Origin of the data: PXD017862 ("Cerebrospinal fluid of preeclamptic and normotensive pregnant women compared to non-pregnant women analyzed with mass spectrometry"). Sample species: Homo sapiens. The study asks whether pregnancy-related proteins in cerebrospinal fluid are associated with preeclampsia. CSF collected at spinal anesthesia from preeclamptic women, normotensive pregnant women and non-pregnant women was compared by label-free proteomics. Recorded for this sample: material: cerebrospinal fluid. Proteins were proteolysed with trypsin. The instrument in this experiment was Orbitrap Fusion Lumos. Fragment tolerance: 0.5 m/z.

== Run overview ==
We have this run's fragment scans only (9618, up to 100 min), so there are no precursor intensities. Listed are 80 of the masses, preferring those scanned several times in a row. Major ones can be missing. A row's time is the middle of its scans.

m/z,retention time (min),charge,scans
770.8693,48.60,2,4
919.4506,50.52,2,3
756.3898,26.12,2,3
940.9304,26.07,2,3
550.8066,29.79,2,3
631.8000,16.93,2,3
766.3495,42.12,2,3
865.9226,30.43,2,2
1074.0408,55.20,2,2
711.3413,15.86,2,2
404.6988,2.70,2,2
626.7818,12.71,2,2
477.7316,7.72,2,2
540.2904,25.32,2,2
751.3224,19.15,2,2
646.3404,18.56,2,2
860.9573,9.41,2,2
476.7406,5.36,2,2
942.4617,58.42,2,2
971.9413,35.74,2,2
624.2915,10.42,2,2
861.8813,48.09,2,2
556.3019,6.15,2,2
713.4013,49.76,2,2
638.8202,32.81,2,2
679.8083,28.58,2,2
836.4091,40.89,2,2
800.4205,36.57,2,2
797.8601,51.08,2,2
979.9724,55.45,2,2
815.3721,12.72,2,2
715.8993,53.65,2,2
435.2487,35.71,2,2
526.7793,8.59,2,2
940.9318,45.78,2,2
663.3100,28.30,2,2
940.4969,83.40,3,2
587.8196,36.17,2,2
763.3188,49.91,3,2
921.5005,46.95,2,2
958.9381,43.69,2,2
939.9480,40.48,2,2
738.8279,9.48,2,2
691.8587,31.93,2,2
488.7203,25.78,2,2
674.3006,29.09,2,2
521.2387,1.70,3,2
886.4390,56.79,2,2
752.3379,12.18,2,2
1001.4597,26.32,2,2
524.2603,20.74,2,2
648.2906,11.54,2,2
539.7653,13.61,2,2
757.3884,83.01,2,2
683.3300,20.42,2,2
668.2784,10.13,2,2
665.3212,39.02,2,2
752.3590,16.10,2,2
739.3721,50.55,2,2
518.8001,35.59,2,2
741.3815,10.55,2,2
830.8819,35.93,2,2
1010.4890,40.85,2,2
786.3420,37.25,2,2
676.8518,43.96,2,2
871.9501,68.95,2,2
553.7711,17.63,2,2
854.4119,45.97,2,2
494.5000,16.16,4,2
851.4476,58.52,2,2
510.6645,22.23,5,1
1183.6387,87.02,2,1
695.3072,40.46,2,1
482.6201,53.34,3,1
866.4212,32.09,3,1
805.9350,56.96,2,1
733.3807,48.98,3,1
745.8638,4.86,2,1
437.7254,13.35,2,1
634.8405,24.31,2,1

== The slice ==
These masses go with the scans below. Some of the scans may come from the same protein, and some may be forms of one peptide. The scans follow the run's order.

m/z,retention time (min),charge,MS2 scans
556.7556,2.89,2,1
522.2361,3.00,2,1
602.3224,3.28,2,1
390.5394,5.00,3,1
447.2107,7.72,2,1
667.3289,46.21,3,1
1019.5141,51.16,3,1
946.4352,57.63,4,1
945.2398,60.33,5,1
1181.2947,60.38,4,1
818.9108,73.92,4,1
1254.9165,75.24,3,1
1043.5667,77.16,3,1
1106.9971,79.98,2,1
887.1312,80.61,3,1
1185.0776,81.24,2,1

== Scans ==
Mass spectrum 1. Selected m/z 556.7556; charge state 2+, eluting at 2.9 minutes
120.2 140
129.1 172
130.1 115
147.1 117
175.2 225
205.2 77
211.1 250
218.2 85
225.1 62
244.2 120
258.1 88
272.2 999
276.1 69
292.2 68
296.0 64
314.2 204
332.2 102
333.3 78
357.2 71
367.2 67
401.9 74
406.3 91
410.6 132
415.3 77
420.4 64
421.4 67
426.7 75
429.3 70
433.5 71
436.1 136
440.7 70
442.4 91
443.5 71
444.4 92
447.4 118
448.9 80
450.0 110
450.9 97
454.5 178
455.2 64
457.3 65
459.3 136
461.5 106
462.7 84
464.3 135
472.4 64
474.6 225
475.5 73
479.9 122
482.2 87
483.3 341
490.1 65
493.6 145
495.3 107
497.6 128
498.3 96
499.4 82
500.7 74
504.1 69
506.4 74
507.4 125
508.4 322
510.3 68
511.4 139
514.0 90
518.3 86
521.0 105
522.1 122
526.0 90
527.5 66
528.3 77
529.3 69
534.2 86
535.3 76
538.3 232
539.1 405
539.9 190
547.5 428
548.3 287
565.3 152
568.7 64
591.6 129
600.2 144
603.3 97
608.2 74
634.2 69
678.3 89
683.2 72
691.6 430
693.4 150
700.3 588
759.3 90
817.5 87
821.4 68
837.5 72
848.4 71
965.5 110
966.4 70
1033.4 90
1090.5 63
Explained peaks:
147.1	y1
276.1	y2
436.1	y3
565.3	y4
693.4	y5
821.4	y6
965.5	y8
483.3	y8(2+)
205.2	b2
292.2	b3
420.4	b4
837.5	b7
129.1	y1-H2O
258.1	y2-H2O
547.5	precursor-H2O(2+)
Sequence: FGSQKEC[+57.0215]EK
How sure: secure, 99%
Source protein: Collagen alpha-3(VI) chain (COL6A3, P12111)

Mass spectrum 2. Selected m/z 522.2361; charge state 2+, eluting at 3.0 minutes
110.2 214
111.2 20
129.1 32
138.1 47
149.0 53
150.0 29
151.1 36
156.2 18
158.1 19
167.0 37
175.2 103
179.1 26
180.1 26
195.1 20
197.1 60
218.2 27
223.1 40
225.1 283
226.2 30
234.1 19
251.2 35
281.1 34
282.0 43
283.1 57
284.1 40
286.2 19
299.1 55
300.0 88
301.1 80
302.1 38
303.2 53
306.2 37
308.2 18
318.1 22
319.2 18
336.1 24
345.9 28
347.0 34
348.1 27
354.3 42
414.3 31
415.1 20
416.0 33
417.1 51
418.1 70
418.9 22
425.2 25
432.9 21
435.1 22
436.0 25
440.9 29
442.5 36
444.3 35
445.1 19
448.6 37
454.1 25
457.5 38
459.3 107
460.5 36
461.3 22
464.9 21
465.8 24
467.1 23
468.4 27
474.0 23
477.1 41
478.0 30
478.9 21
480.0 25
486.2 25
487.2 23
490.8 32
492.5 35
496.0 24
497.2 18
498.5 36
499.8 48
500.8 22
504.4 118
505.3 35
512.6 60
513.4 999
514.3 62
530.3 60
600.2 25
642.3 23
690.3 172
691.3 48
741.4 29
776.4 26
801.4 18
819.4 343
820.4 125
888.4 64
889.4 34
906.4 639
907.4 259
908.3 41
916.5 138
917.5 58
Explained peaks:
175.2	y1
303.2	y3
459.3	y5
530.3	y6
690.3	y7
819.4	y8
906.4	y9
225.1	b2
354.3	b3
642.3	b6
741.4	b7
801.4	y8-H2O
888.4	y9-H2O
336.1	b3-H2O
197.1	a2
486.2	a4
513.4	precursor-H2O(2+)
460.5	y5+i
691.3	y7+i
820.4	y8+i
907.4	y9+i
Sequence: HSEC[+57.0215]AGVGAR
How sure: secure, 99%
Source protein: Multiple epidermal growth factor-like domains protein 8 (MEGF8, Q7Z7M0)

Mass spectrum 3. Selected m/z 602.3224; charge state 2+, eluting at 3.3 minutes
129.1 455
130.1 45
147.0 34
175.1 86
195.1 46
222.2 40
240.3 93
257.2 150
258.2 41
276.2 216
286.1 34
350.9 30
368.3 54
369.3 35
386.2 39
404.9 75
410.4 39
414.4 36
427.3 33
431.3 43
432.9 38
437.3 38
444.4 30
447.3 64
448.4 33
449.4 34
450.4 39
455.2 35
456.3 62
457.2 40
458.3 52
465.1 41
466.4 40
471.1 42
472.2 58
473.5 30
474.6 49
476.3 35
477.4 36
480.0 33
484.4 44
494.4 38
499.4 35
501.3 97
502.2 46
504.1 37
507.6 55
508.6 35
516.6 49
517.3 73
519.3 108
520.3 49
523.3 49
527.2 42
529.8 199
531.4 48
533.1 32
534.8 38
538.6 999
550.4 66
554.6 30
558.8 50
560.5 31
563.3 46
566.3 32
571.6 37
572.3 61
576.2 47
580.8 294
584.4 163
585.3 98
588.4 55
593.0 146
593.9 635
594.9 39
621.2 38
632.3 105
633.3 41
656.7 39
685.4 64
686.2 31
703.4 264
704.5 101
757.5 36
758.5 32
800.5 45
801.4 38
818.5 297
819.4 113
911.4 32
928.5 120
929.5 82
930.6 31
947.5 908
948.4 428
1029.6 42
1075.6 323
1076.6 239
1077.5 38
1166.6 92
Explained peaks:
175.1	y1
276.2	y2
519.3	y4
632.3	y5
703.4	y6
818.5	y7
947.5	y8
1075.6	y9
538.6	y9(2+)
257.2	b2
386.2	b3
501.3	b4
572.3	b5
928.5	b8
1029.6	b9
800.5	y7-H2O
240.3	b2-NH3
368.3	b3-H2O
911.4	b8-NH3
520.3	y4+i
633.3	y5+i
704.5	y6+i
819.4	y7+i
929.5	b8+i
948.4	y8+i
1076.6	y9+i
Sequence: KKEDALNETR
How sure: secure, 99%
Source protein: Clusterin (CLU, P10909)

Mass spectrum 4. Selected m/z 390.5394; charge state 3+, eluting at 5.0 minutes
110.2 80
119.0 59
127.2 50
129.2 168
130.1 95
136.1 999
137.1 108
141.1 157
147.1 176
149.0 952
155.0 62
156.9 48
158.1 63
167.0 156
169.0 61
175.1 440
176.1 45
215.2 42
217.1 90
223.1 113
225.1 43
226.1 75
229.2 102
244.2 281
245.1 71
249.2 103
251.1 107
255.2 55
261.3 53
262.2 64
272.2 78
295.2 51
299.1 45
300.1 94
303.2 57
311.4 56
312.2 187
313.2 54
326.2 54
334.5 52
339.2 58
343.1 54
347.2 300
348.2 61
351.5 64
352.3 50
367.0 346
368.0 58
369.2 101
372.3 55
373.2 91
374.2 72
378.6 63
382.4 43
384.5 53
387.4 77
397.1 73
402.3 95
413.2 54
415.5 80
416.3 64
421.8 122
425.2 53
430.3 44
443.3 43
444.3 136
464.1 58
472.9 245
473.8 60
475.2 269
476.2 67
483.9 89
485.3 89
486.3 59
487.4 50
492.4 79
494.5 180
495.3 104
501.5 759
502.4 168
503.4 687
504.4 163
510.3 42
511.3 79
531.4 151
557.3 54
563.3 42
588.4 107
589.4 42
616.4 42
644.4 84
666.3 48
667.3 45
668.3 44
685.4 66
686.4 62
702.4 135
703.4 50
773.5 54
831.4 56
Explained peaks:
175.1	y1
347.2	y3
475.2	y4
588.4	y5
702.4	y6
773.5	y7
444.3	y9(2+)
472.9	y10(2+)
501.5	y11(2+)
367.0	y12(3+)
169.0	b2
226.1	b3
397.1	b6
141.1	a2
312.2	a5
476.2	y4+i
589.4	y5+i
703.4	y6+i
Sequence: APGGGGANLKGDR
How sure: secure, 99%
Source protein: C-type natriuretic peptide (NPPC, P23582)

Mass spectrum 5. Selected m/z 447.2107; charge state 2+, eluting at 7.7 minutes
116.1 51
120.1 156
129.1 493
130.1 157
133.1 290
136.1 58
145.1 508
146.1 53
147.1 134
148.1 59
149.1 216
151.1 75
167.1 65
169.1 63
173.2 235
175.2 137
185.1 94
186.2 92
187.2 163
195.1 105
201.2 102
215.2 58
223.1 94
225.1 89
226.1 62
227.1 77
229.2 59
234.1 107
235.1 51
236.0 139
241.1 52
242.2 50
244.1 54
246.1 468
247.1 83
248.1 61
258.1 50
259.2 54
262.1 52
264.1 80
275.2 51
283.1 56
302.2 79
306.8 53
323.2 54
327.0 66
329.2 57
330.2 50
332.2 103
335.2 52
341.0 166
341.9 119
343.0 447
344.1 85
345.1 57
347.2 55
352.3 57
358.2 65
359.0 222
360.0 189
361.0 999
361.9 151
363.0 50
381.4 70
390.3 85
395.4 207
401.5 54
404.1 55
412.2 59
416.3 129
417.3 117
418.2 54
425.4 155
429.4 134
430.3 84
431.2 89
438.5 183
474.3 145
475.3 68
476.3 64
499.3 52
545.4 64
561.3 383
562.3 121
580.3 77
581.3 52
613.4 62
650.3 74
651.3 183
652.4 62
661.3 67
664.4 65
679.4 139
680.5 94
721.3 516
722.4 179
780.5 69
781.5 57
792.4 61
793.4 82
Explained peaks:
175.2	y1
246.1	y2
361.0	y3
474.3	y4
561.3	y5
721.3	y6
792.4	y7
173.2	b2
145.1	a2
438.5	precursor-H2O(2+)
361.9	y3+i
562.3	y5+i
722.4	y6+i
Sequence: TAC[+57.0215]SLDAR
How sure: secure, 99%
Source protein: NELL2-interacting cell ontogeny regulator 1 (NICOL1, Q5BLP8)

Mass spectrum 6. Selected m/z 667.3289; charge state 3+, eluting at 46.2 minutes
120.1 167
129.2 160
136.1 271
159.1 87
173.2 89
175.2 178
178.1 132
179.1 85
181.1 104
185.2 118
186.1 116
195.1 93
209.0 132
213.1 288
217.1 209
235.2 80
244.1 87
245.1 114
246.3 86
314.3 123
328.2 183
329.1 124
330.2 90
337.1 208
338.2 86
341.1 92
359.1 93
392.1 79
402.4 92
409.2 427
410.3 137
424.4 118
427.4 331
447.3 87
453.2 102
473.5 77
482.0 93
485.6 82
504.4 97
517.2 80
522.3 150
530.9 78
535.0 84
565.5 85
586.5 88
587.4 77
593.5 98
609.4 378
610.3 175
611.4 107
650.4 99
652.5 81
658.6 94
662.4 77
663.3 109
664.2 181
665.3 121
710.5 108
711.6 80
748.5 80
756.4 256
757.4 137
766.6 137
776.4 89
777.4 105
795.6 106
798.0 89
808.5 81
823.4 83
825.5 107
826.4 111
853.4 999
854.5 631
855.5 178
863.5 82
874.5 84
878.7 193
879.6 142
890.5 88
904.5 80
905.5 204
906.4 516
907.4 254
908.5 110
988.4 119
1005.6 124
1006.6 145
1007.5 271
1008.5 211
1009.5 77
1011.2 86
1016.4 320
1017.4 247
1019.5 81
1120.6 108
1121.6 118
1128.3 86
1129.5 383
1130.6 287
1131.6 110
Explained peaks:
175.2	y1
409.2	y3
522.3	y4
756.4	y6
853.4	y7
427.4	y7(2+)
1129.5	y9
823.4	y13(2+)
392.1	y3-NH3
337.1	b3-H2O
453.2	b4-NH3
1016.4	b8-H2O
565.5	y9(2+) or b9-H2O(2+)
609.4	y5 or b15(3+)
120.1	immonium F
136.1	immonium Y
410.3	y3+i
757.4	y6+i
854.5	y7+i
1017.4	b8-H2O+i
1130.6	y9+i
Sequence: EPQDTYHYLPFSLPHR
How sure: secure, 99%
Source protein: Clusterin (CLU, P10909)

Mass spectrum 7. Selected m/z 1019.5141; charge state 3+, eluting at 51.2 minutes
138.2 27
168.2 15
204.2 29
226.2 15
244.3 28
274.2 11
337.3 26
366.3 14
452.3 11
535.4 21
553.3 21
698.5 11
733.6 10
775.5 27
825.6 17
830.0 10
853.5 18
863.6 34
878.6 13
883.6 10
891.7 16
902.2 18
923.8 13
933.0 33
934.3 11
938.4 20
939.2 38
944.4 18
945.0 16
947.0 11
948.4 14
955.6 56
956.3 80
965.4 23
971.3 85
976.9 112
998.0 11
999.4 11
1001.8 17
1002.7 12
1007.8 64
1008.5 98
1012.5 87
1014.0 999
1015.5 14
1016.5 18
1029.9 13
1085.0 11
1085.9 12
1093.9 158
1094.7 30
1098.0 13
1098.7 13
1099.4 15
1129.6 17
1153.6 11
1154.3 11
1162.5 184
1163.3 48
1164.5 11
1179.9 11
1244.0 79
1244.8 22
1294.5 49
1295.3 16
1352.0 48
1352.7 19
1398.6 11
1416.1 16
Explained peaks:
244.3	y2
955.6	y15(2+)
1012.5	y16(2+)
1093.9	y17(2+)
1162.5	y18(2+)
775.5	y18(3+)
1244.0	y19(2+)
1294.5	y20(2+)
1352.0	y21(2+)
976.9	y23(3+)
337.3	b3-H2O
553.3	b5-H2O
971.3	b23(3+) or y23-NH3(3+)
Sequence: EPQDTYHYLPFSLPHRRPHFFFPK
How sure: probable, 90%
Source protein: Clusterin (CLU, P10909)

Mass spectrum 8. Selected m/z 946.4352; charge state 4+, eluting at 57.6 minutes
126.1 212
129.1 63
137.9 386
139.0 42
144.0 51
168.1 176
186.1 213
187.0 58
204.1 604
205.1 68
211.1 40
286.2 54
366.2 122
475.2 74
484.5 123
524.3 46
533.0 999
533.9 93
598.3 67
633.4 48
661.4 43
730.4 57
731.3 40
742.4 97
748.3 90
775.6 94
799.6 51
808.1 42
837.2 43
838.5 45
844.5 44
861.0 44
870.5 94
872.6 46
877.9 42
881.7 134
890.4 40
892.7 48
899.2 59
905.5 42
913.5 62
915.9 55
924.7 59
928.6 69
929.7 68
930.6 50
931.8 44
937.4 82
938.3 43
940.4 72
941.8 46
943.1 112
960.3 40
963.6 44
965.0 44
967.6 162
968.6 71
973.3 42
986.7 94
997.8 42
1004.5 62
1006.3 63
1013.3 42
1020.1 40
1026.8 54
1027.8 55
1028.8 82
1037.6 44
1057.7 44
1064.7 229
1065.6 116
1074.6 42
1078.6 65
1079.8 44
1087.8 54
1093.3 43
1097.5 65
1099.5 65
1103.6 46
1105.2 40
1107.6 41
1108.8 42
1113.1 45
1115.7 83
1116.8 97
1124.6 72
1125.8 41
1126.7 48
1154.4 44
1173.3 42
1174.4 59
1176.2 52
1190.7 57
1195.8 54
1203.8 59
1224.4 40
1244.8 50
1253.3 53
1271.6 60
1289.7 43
Explained peaks:
598.3	y6
742.4	y8
870.5	y10
967.6	y11
1064.7	y12
533.0	y12(2+)
1126.7	b10
1289.7	b11
881.7	b16(2+)
986.7	b18(2+)
1271.6	b11-H2O
484.5	y11(2+) or y5-NH3
968.6	y11+i
1065.6	y12+i
Sequence: FPGIRPEEEAYGEDGNPLPDFDGSEPPGAGSPASAPR
How sure: probable, 90%
Source protein: Pituitary adenylate cyclase-activating polypeptide (ADCYAP1, P18509)

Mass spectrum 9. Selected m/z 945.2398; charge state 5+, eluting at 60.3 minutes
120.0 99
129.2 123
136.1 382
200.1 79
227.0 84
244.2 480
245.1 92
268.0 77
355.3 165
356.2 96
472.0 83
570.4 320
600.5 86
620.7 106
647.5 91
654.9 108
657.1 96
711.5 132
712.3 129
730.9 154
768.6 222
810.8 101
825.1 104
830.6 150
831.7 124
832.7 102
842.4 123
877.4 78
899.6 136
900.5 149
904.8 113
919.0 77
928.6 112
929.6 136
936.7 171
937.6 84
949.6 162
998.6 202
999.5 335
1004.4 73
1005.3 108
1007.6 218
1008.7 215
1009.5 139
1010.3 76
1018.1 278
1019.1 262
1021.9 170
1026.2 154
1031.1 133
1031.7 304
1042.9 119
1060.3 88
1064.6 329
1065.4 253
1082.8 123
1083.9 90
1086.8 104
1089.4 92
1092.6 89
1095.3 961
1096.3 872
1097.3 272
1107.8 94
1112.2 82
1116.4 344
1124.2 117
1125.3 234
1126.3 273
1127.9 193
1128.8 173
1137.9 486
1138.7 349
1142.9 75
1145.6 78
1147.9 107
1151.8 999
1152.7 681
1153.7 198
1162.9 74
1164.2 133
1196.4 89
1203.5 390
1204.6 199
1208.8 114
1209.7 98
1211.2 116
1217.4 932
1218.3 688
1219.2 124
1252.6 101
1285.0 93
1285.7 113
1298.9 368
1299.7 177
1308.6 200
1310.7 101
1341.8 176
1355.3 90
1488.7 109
Explained peaks:
244.2	y2
600.5	y5
830.6	y7
1308.6	y11
654.9	y11(2+)
711.5	y12(2+)
842.4	y14(2+)
1007.6	y17(2+)
1145.6	y19(2+)
1211.2	y20(2+)
949.6	b8
936.7	b16(2+)
1018.1	b17(2+)
1095.3	b19(2+)
1151.8	b20(2+)
1217.4	b21(2+)
1298.9	b22(2+)
1355.3	b23(2+)
129.2	y1-H2O
355.3	y3-H2O
120.0	immonium F
136.1	immonium Y
Sequence: TNTFRPTMPEEVTRPNYPGIMYLQSDFDLGC[+57.0215]TC[+57.0215]DDKVEPK
How sure: probable, 90%
Source protein: Autotaxin (ENPP2, Q13822)

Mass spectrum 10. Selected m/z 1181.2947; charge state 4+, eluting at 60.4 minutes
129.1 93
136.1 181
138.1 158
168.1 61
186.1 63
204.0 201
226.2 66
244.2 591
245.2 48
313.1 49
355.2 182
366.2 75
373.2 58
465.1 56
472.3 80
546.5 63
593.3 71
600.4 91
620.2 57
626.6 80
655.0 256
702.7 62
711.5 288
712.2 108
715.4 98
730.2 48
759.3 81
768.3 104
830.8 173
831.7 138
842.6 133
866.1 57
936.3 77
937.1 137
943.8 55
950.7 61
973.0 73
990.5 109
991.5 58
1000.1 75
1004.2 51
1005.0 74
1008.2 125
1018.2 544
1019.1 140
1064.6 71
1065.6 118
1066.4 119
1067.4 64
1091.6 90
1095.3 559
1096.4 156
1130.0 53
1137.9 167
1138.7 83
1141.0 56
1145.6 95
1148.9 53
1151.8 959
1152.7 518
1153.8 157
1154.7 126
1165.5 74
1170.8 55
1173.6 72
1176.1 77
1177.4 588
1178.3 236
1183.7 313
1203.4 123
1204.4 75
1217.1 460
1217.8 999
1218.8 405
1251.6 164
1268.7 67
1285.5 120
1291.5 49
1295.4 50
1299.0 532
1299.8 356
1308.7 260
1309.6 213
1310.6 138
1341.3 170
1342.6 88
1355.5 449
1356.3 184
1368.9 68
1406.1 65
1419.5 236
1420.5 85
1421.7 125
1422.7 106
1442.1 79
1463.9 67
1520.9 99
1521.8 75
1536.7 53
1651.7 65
The same neutral mass as scan 9, at another charge and at about the same time. Shared peaks include scan 9's b23(2+), y2, y5, y11, y11(2+), y12(2+), y14(2+) and y19(2+).
Explained peaks:
244.2	y2
373.2	y3
472.3	y4
600.4	y5
715.4	y6
990.5	y8
1091.6	y9
546.5	y9(2+)
1251.6	y10
626.6	y10(2+)
1308.7	y11
655.0	y11(2+)
1421.7	y12
711.5	y12(2+)
1536.7	y13
842.6	y14(2+)
943.8	y16(2+)
1145.6	y19(2+)
1183.7	y30(3+)
620.2	b5
1018.2	b17(2+)
1066.4	b18(2+)
1095.3	b19(2+)
1151.8	b20(2+)
768.3	b20(3+)
1217.1	b21(2+)
1299.0	b22(2+)
1355.5	b23(2+)
1419.5	b24(2+)
129.1	y1-H2O
226.2	y2-H2O
1291.5	y11-NH3
136.1	immonium Y
991.5	y8+i
1309.6	y11+i
1422.7	y12+i
Sequence: TNTFRPTMPEEVTRPNYPGIMYLQSDFDLGC[+57.0215]TC[+57.0215]DDKVEPK
How sure: secure, 98%
Source protein: Autotaxin (ENPP2, Q13822)

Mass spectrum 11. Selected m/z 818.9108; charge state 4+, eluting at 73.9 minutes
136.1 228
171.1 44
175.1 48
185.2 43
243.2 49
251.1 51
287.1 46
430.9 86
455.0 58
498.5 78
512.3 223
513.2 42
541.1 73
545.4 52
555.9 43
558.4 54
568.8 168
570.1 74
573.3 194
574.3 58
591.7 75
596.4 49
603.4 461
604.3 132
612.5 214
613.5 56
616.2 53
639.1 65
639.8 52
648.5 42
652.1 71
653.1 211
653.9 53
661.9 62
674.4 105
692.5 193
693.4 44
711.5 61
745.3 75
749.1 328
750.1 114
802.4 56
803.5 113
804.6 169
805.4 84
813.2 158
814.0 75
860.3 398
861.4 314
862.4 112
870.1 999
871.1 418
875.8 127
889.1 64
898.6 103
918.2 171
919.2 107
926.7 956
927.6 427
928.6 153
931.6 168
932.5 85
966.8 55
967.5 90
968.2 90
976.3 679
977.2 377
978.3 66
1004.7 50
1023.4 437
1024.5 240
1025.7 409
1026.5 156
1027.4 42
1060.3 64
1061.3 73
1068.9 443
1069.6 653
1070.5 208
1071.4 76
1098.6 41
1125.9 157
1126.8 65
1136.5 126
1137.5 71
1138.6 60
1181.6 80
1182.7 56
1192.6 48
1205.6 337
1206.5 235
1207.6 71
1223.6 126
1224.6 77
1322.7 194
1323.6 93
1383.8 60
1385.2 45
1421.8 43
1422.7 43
Explained peaks:
175.1	y1
603.4	y6
674.4	y7
745.3	y8
1068.9	y21(2+)
1125.9	y22(2+)
1322.7	y25(2+)
185.2	b2
1023.4	b10
512.3	b10(2+)
1136.5	b11
568.8	b11(2+)
136.1	immonium Y
604.3	y6+i
1024.5	b10+i
1137.5	b11+i
Sequence: AITSAQGEHQINQIALSPSGTM[+15.9949]LYAASGNAVR
How sure: favoured, 75%
Next best: PTC[+57.0215]PRTFYIPSSSKRPC[+57.0215]SATISYRPVSR with an M+1 precursor (outside chance, 5%); something else (outside chance, 20%)
The fragments do not clearly separate these candidates.
Source protein: Kinesin-like protein KIF21B (KIF21B, O75037), if the peptide is right

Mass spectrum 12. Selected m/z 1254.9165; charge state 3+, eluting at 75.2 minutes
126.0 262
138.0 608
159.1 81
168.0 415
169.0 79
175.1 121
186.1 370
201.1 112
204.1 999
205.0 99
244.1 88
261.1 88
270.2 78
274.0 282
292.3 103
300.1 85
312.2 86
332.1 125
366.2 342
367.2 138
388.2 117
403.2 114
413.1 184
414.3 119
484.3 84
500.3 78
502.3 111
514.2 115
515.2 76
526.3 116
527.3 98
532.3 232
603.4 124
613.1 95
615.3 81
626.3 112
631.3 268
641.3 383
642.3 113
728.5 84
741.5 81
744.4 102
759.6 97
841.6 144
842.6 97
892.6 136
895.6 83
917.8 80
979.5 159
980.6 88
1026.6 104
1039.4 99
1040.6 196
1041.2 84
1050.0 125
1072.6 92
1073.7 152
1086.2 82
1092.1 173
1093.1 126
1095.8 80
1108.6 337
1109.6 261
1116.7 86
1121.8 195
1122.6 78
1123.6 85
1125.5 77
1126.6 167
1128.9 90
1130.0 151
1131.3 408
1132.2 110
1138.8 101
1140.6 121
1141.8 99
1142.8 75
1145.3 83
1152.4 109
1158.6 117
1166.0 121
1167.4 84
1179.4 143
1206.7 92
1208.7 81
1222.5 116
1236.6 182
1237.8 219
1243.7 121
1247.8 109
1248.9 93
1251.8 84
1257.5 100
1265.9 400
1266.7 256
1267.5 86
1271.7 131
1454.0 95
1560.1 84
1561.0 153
Explained peaks:
175.1	y1
312.2	y2
413.1	y3
641.3	y5
841.6	y7
1026.6	y9
1140.6	y10
1271.7	y11
1131.3	y19(2+)
1265.9	y22(2+)
1454.0	y25(2+)
201.1	b2
332.1	b3
532.3	b5
631.3	b6
744.4	b7
526.3	y4-H2O
1237.8	b22-H2O(2+)
514.2	b5-H2O or y9(2+)
159.1	immonium W
642.3	y5+i
842.6	y7+i
1141.8	y10+i
Sequence: EAMEAVILTC[+57.0215]DPATPAASYQWWMNGQSLPMTHR
How sure: secure, 98%
Source protein: Pregnancy-specific beta-1-glycoprotein 4 (PSG4, Q00888)

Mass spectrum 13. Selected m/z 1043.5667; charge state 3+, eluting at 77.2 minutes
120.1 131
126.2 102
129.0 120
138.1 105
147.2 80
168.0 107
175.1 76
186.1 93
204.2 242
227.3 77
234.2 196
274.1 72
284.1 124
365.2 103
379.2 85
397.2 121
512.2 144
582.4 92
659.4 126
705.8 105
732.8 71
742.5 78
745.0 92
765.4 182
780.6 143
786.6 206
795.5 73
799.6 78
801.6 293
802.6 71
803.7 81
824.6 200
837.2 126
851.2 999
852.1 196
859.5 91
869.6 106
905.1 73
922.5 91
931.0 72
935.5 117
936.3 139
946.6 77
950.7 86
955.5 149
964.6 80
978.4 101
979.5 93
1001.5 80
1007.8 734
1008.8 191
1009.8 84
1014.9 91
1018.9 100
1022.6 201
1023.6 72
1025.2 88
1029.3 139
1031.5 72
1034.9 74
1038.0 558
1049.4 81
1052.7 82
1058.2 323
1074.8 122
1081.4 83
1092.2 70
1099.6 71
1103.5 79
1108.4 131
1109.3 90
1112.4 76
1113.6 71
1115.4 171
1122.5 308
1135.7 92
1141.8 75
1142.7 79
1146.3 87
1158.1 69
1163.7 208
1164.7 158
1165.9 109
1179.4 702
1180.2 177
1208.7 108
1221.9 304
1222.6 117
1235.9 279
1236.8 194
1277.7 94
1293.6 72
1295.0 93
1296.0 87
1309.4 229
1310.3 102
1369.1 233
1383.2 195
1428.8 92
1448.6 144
Explained peaks:
147.2	y1
234.2	y2
365.2	y3
512.2	y4
659.4	y5
1115.4	y9
1428.8	y12
745.0	b12(2+)
801.6	b13(2+)
851.2	b14(2+)
1007.8	b17(2+)
1058.2	b18(2+)
1122.5	b19(2+)
1179.4	b20(2+)
786.6	b20(3+)
1235.9	b21(2+)
1309.4	b22(2+)
1383.2	b23(2+)
1448.6	b24(2+)
129.0	y1-H2O
1038.0	precursor-H2O(3+)
120.1	immonium F
Sequence: TIVRFNRPFLMIIVPTDTQNIFFMSK
How sure: probable, 90%
Source protein: Alpha-1-antichymotrypsin (SERPINA3, P01011)

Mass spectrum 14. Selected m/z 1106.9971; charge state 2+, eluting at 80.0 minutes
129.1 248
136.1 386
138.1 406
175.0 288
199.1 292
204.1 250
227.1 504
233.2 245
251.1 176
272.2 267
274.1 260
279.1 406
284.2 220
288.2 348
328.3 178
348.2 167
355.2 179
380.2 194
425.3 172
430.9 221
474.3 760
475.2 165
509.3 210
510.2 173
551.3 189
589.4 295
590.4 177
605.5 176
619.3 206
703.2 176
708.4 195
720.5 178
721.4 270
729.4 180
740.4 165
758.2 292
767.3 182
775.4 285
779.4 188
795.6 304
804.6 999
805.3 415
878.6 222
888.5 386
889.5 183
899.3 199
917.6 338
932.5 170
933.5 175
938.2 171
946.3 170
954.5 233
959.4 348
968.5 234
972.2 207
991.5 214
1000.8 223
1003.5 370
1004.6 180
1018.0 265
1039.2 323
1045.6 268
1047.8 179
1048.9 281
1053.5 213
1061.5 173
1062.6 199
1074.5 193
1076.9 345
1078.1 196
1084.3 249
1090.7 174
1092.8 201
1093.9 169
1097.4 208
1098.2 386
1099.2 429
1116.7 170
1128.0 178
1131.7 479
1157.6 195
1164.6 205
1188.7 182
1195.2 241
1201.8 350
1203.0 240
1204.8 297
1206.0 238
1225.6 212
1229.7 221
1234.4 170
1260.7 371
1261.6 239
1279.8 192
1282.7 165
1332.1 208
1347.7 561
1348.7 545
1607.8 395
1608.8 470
Explained peaks:
175.0	y1
288.2	y2
474.3	y3
589.4	y4
775.4	y5
888.5	y6
1003.5	y7
1131.7	y8
1260.7	y9
1347.7	y10
1607.8	y12
804.6	y12(2+)
917.6	y14(2+)
279.1	b2
380.2	b3
703.2	b6
251.1	a2
1098.2	precursor-H2O(2+)
475.2	y3+i
889.5	y6+i
1004.6	y7+i
1261.6	y9+i
1348.7	y10+i
1608.8	y12+i
Sequence: YDTPEPYSEQDLWDWLR
How sure: secure, 99%
Source protein: Neurexophilin-1 (NXPH1, P58417)

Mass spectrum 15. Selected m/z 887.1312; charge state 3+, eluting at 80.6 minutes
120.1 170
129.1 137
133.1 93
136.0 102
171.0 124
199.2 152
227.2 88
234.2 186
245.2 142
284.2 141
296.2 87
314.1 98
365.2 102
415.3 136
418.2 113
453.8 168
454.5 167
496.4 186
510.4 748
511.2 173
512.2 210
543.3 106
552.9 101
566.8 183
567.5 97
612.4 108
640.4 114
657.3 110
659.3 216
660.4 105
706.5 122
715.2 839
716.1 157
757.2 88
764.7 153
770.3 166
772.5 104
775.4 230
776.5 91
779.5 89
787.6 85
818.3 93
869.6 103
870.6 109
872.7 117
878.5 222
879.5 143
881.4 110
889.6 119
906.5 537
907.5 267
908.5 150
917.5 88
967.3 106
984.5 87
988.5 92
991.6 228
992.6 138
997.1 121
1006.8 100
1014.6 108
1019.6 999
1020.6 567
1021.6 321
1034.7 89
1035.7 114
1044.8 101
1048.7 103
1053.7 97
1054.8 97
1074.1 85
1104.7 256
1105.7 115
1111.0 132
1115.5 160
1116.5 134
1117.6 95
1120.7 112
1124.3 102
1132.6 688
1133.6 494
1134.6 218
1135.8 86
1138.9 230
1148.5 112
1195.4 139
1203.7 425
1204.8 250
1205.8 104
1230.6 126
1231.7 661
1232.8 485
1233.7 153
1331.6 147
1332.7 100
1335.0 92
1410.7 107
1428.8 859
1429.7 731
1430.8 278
Relative to scan 13, the neutral mass is about 469.31 Da lighter. The peaks in common include that scan's y2, y3, y4, y5, y9 and y12. Moved by the same mass, divided by the ion's charge: scan 13's b12(2+) to 510.4 (b8(2+) here), b13(2+) to 566.8 (b9(2+) here).
Explained peaks:
234.2	y2
365.2	y3
512.2	y4
659.3	y5
772.5	y6
1014.6	y8
1115.5	y9
1230.6	y10
1331.6	y11
1428.8	y12
418.2	b3
775.4	b6
906.5	b7
453.8	b7(2+)
1019.6	b8
510.4	b8(2+)
1132.6	b9
566.8	b9(2+)
1231.7	b10
129.1	y1-H2O
1203.7	a10
715.2	y12(2+) or b12(2+)
764.7	y13(2+) or b13-NH3(2+)
878.5	a7 or b15-H2O(2+)
881.4	precursor-H2O(3+)
660.4	y5+i
776.5	b6+i
907.5	b7+i
1020.6	b8+i
1116.5	y9+i
1133.6	b9+i
1232.8	b10+i
1332.7	y11+i
1429.7	y12+i
Sequence: FNRPFLMIIVPTDTQNIFFMSK
How sure: secure, 99%
Source protein: Alpha-1-antichymotrypsin (SERPINA3, P01011)

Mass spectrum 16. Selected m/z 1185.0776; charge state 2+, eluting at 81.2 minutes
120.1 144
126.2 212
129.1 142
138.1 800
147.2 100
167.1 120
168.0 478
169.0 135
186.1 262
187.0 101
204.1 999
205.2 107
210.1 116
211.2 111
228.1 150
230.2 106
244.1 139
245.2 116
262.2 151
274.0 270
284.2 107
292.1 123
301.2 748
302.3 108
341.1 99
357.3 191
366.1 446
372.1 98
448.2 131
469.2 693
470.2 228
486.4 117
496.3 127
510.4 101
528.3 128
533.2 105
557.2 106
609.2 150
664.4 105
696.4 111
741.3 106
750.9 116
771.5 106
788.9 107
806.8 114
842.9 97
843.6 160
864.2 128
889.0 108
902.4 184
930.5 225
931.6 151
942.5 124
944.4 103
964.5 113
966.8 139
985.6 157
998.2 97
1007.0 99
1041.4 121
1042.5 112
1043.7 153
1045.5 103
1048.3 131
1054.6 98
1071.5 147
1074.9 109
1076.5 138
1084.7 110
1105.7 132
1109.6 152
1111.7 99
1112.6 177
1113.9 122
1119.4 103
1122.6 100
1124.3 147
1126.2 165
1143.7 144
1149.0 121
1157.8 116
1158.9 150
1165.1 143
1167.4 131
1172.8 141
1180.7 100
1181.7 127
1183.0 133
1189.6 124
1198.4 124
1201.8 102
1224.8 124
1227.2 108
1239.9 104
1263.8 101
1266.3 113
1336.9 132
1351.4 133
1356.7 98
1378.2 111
Explained peaks:
147.2	y1
204.1	y2
301.2	y3
372.1	y4
469.2	y5
696.4	y8
843.6	y9
930.5	y10
1043.7	y11
1172.8	y12
448.2	b4
129.1	y1-H2O
186.1	y2-H2O
284.2	y3-NH3
902.4	b8-NH3
533.2	a5
664.4	a6
120.1	immonium F
470.2	y5+i
931.6	y10+i
Sequence: GEFNLMNLDYEISFGGIPAPGK
How sure: secure, 99%
Source protein: Contactin-associated protein-like 4 (CNTNAP4, Q9C0A0)

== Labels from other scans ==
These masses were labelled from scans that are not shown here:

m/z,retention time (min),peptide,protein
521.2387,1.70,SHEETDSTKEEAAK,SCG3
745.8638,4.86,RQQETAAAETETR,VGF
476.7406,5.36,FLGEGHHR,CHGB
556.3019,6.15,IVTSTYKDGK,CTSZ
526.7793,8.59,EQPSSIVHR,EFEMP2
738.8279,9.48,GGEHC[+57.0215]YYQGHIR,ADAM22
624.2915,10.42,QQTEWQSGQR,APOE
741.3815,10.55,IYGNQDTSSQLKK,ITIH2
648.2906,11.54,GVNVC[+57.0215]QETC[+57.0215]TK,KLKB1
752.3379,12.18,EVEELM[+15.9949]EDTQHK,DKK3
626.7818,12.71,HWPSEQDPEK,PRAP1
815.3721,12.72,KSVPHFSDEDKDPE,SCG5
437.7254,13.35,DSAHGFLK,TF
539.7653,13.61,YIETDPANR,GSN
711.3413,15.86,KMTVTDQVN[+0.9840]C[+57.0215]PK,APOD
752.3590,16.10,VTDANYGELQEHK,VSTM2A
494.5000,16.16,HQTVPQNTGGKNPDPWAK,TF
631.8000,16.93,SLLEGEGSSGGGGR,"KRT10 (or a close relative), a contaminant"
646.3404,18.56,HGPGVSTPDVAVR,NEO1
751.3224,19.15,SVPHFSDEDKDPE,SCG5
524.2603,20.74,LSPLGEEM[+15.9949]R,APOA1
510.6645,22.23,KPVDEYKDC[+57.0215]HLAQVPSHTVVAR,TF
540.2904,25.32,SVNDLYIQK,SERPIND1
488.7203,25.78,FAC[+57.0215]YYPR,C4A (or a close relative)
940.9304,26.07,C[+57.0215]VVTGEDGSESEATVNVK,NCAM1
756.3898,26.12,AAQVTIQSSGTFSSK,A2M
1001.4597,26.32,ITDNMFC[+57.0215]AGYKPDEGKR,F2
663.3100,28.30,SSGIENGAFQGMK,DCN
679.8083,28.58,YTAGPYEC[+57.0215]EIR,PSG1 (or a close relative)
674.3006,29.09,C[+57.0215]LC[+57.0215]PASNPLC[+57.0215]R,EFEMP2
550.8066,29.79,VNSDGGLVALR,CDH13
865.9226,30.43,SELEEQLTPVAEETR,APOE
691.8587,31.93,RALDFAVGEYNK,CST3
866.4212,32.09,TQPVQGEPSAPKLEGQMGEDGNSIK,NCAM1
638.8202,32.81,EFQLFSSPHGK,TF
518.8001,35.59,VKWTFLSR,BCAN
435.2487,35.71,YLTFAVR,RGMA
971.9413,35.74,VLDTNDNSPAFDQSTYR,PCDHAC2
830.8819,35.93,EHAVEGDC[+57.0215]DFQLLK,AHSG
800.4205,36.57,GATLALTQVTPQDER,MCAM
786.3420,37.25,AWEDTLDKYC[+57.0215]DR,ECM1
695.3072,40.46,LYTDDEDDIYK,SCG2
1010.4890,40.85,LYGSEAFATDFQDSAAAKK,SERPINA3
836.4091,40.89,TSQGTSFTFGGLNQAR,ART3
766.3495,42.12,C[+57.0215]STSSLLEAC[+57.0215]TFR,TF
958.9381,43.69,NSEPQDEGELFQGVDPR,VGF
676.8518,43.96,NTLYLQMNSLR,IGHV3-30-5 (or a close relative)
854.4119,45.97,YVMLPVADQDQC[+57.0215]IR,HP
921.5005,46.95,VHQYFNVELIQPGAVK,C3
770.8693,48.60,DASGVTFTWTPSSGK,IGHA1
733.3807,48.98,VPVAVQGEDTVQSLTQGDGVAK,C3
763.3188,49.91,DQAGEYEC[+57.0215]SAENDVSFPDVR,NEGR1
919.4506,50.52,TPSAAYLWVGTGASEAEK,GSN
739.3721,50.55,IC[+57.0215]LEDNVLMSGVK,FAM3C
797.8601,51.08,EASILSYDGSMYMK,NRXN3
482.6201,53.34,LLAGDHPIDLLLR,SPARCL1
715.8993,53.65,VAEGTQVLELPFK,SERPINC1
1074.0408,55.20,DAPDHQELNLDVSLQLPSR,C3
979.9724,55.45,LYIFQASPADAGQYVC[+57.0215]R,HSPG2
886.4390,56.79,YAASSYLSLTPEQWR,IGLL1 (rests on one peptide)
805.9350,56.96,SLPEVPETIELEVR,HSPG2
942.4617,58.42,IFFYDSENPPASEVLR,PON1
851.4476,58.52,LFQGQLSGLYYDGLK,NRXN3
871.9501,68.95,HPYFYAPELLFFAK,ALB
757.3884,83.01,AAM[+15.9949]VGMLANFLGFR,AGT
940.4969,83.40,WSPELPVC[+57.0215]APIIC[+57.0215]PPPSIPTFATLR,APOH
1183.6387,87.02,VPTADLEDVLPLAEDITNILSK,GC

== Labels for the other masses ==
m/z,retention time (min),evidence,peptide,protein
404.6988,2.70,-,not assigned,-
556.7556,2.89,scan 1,FGSQKEC[+57.0215]EK,COL6A3
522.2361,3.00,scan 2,HSEC[+57.0215]AGVGAR,MEGF8
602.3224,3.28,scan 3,KKEDALNETR,CLU
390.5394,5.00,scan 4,APGGGGANLKGDR,NPPC
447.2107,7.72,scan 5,TAC[+57.0215]SLDAR,NICOL1
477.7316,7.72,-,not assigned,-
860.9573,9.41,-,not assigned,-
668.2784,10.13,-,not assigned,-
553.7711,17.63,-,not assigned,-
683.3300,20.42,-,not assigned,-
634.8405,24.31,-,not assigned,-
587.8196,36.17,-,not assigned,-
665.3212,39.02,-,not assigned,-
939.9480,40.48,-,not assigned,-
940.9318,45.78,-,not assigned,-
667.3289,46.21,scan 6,EPQDTYHYLPFSLPHR,CLU
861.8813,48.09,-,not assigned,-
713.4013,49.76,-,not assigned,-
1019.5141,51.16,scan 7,EPQDTYHYLPFSLPHRRPHFFFPK,CLU
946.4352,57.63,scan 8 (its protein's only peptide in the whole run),FPGIRPEEEAYGEDGNPLPDFDGSEPPGAGSPASAPR,ADCYAP1 (rests on one peptide)
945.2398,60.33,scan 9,TNTFRPTMPEEVTRPNYPGIMYLQSDFDLGC[+57.0215]TC[+57.0215]DDKVEPK,ENPP2
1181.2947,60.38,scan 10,TNTFRPTMPEEVTRPNYPGIMYLQSDFDLGC[+57.0215]TC[+57.0215]DDKVEPK,ENPP2
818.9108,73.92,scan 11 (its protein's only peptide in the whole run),AITSAQGEHQINQIALSPSGTM[+15.9949]LYAASGNAVR (uncertain),"KIF21B, if the peptide is right (rests on one peptide)"
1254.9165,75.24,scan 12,EAMEAVILTC[+57.0215]DPATPAASYQWWMNGQSLPMTHR,PSG4
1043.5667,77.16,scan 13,TIVRFNRPFLMIIVPTDTQNIFFMSK,SERPINA3
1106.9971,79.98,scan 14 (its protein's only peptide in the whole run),YDTPEPYSEQDLWDWLR,NXPH1 (rests on one peptide)
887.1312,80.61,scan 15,FNRPFLMIIVPTDTQNIFFMSK,SERPINA3
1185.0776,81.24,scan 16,GEFNLMNLDYEISFGGIPAPGK,CNTNAP4

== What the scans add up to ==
- Scans 3, 6 and 7: 3 peptides of Clusterin (CLU, P10909). These scans cover residues 80-89 and 199-222 of its 449 residues.
- Scans 13 and 15: 2 peptides of Alpha-1-antichymotrypsin (SERPINA3, P01011). These scans cover residues 391-416 of its 423 residues.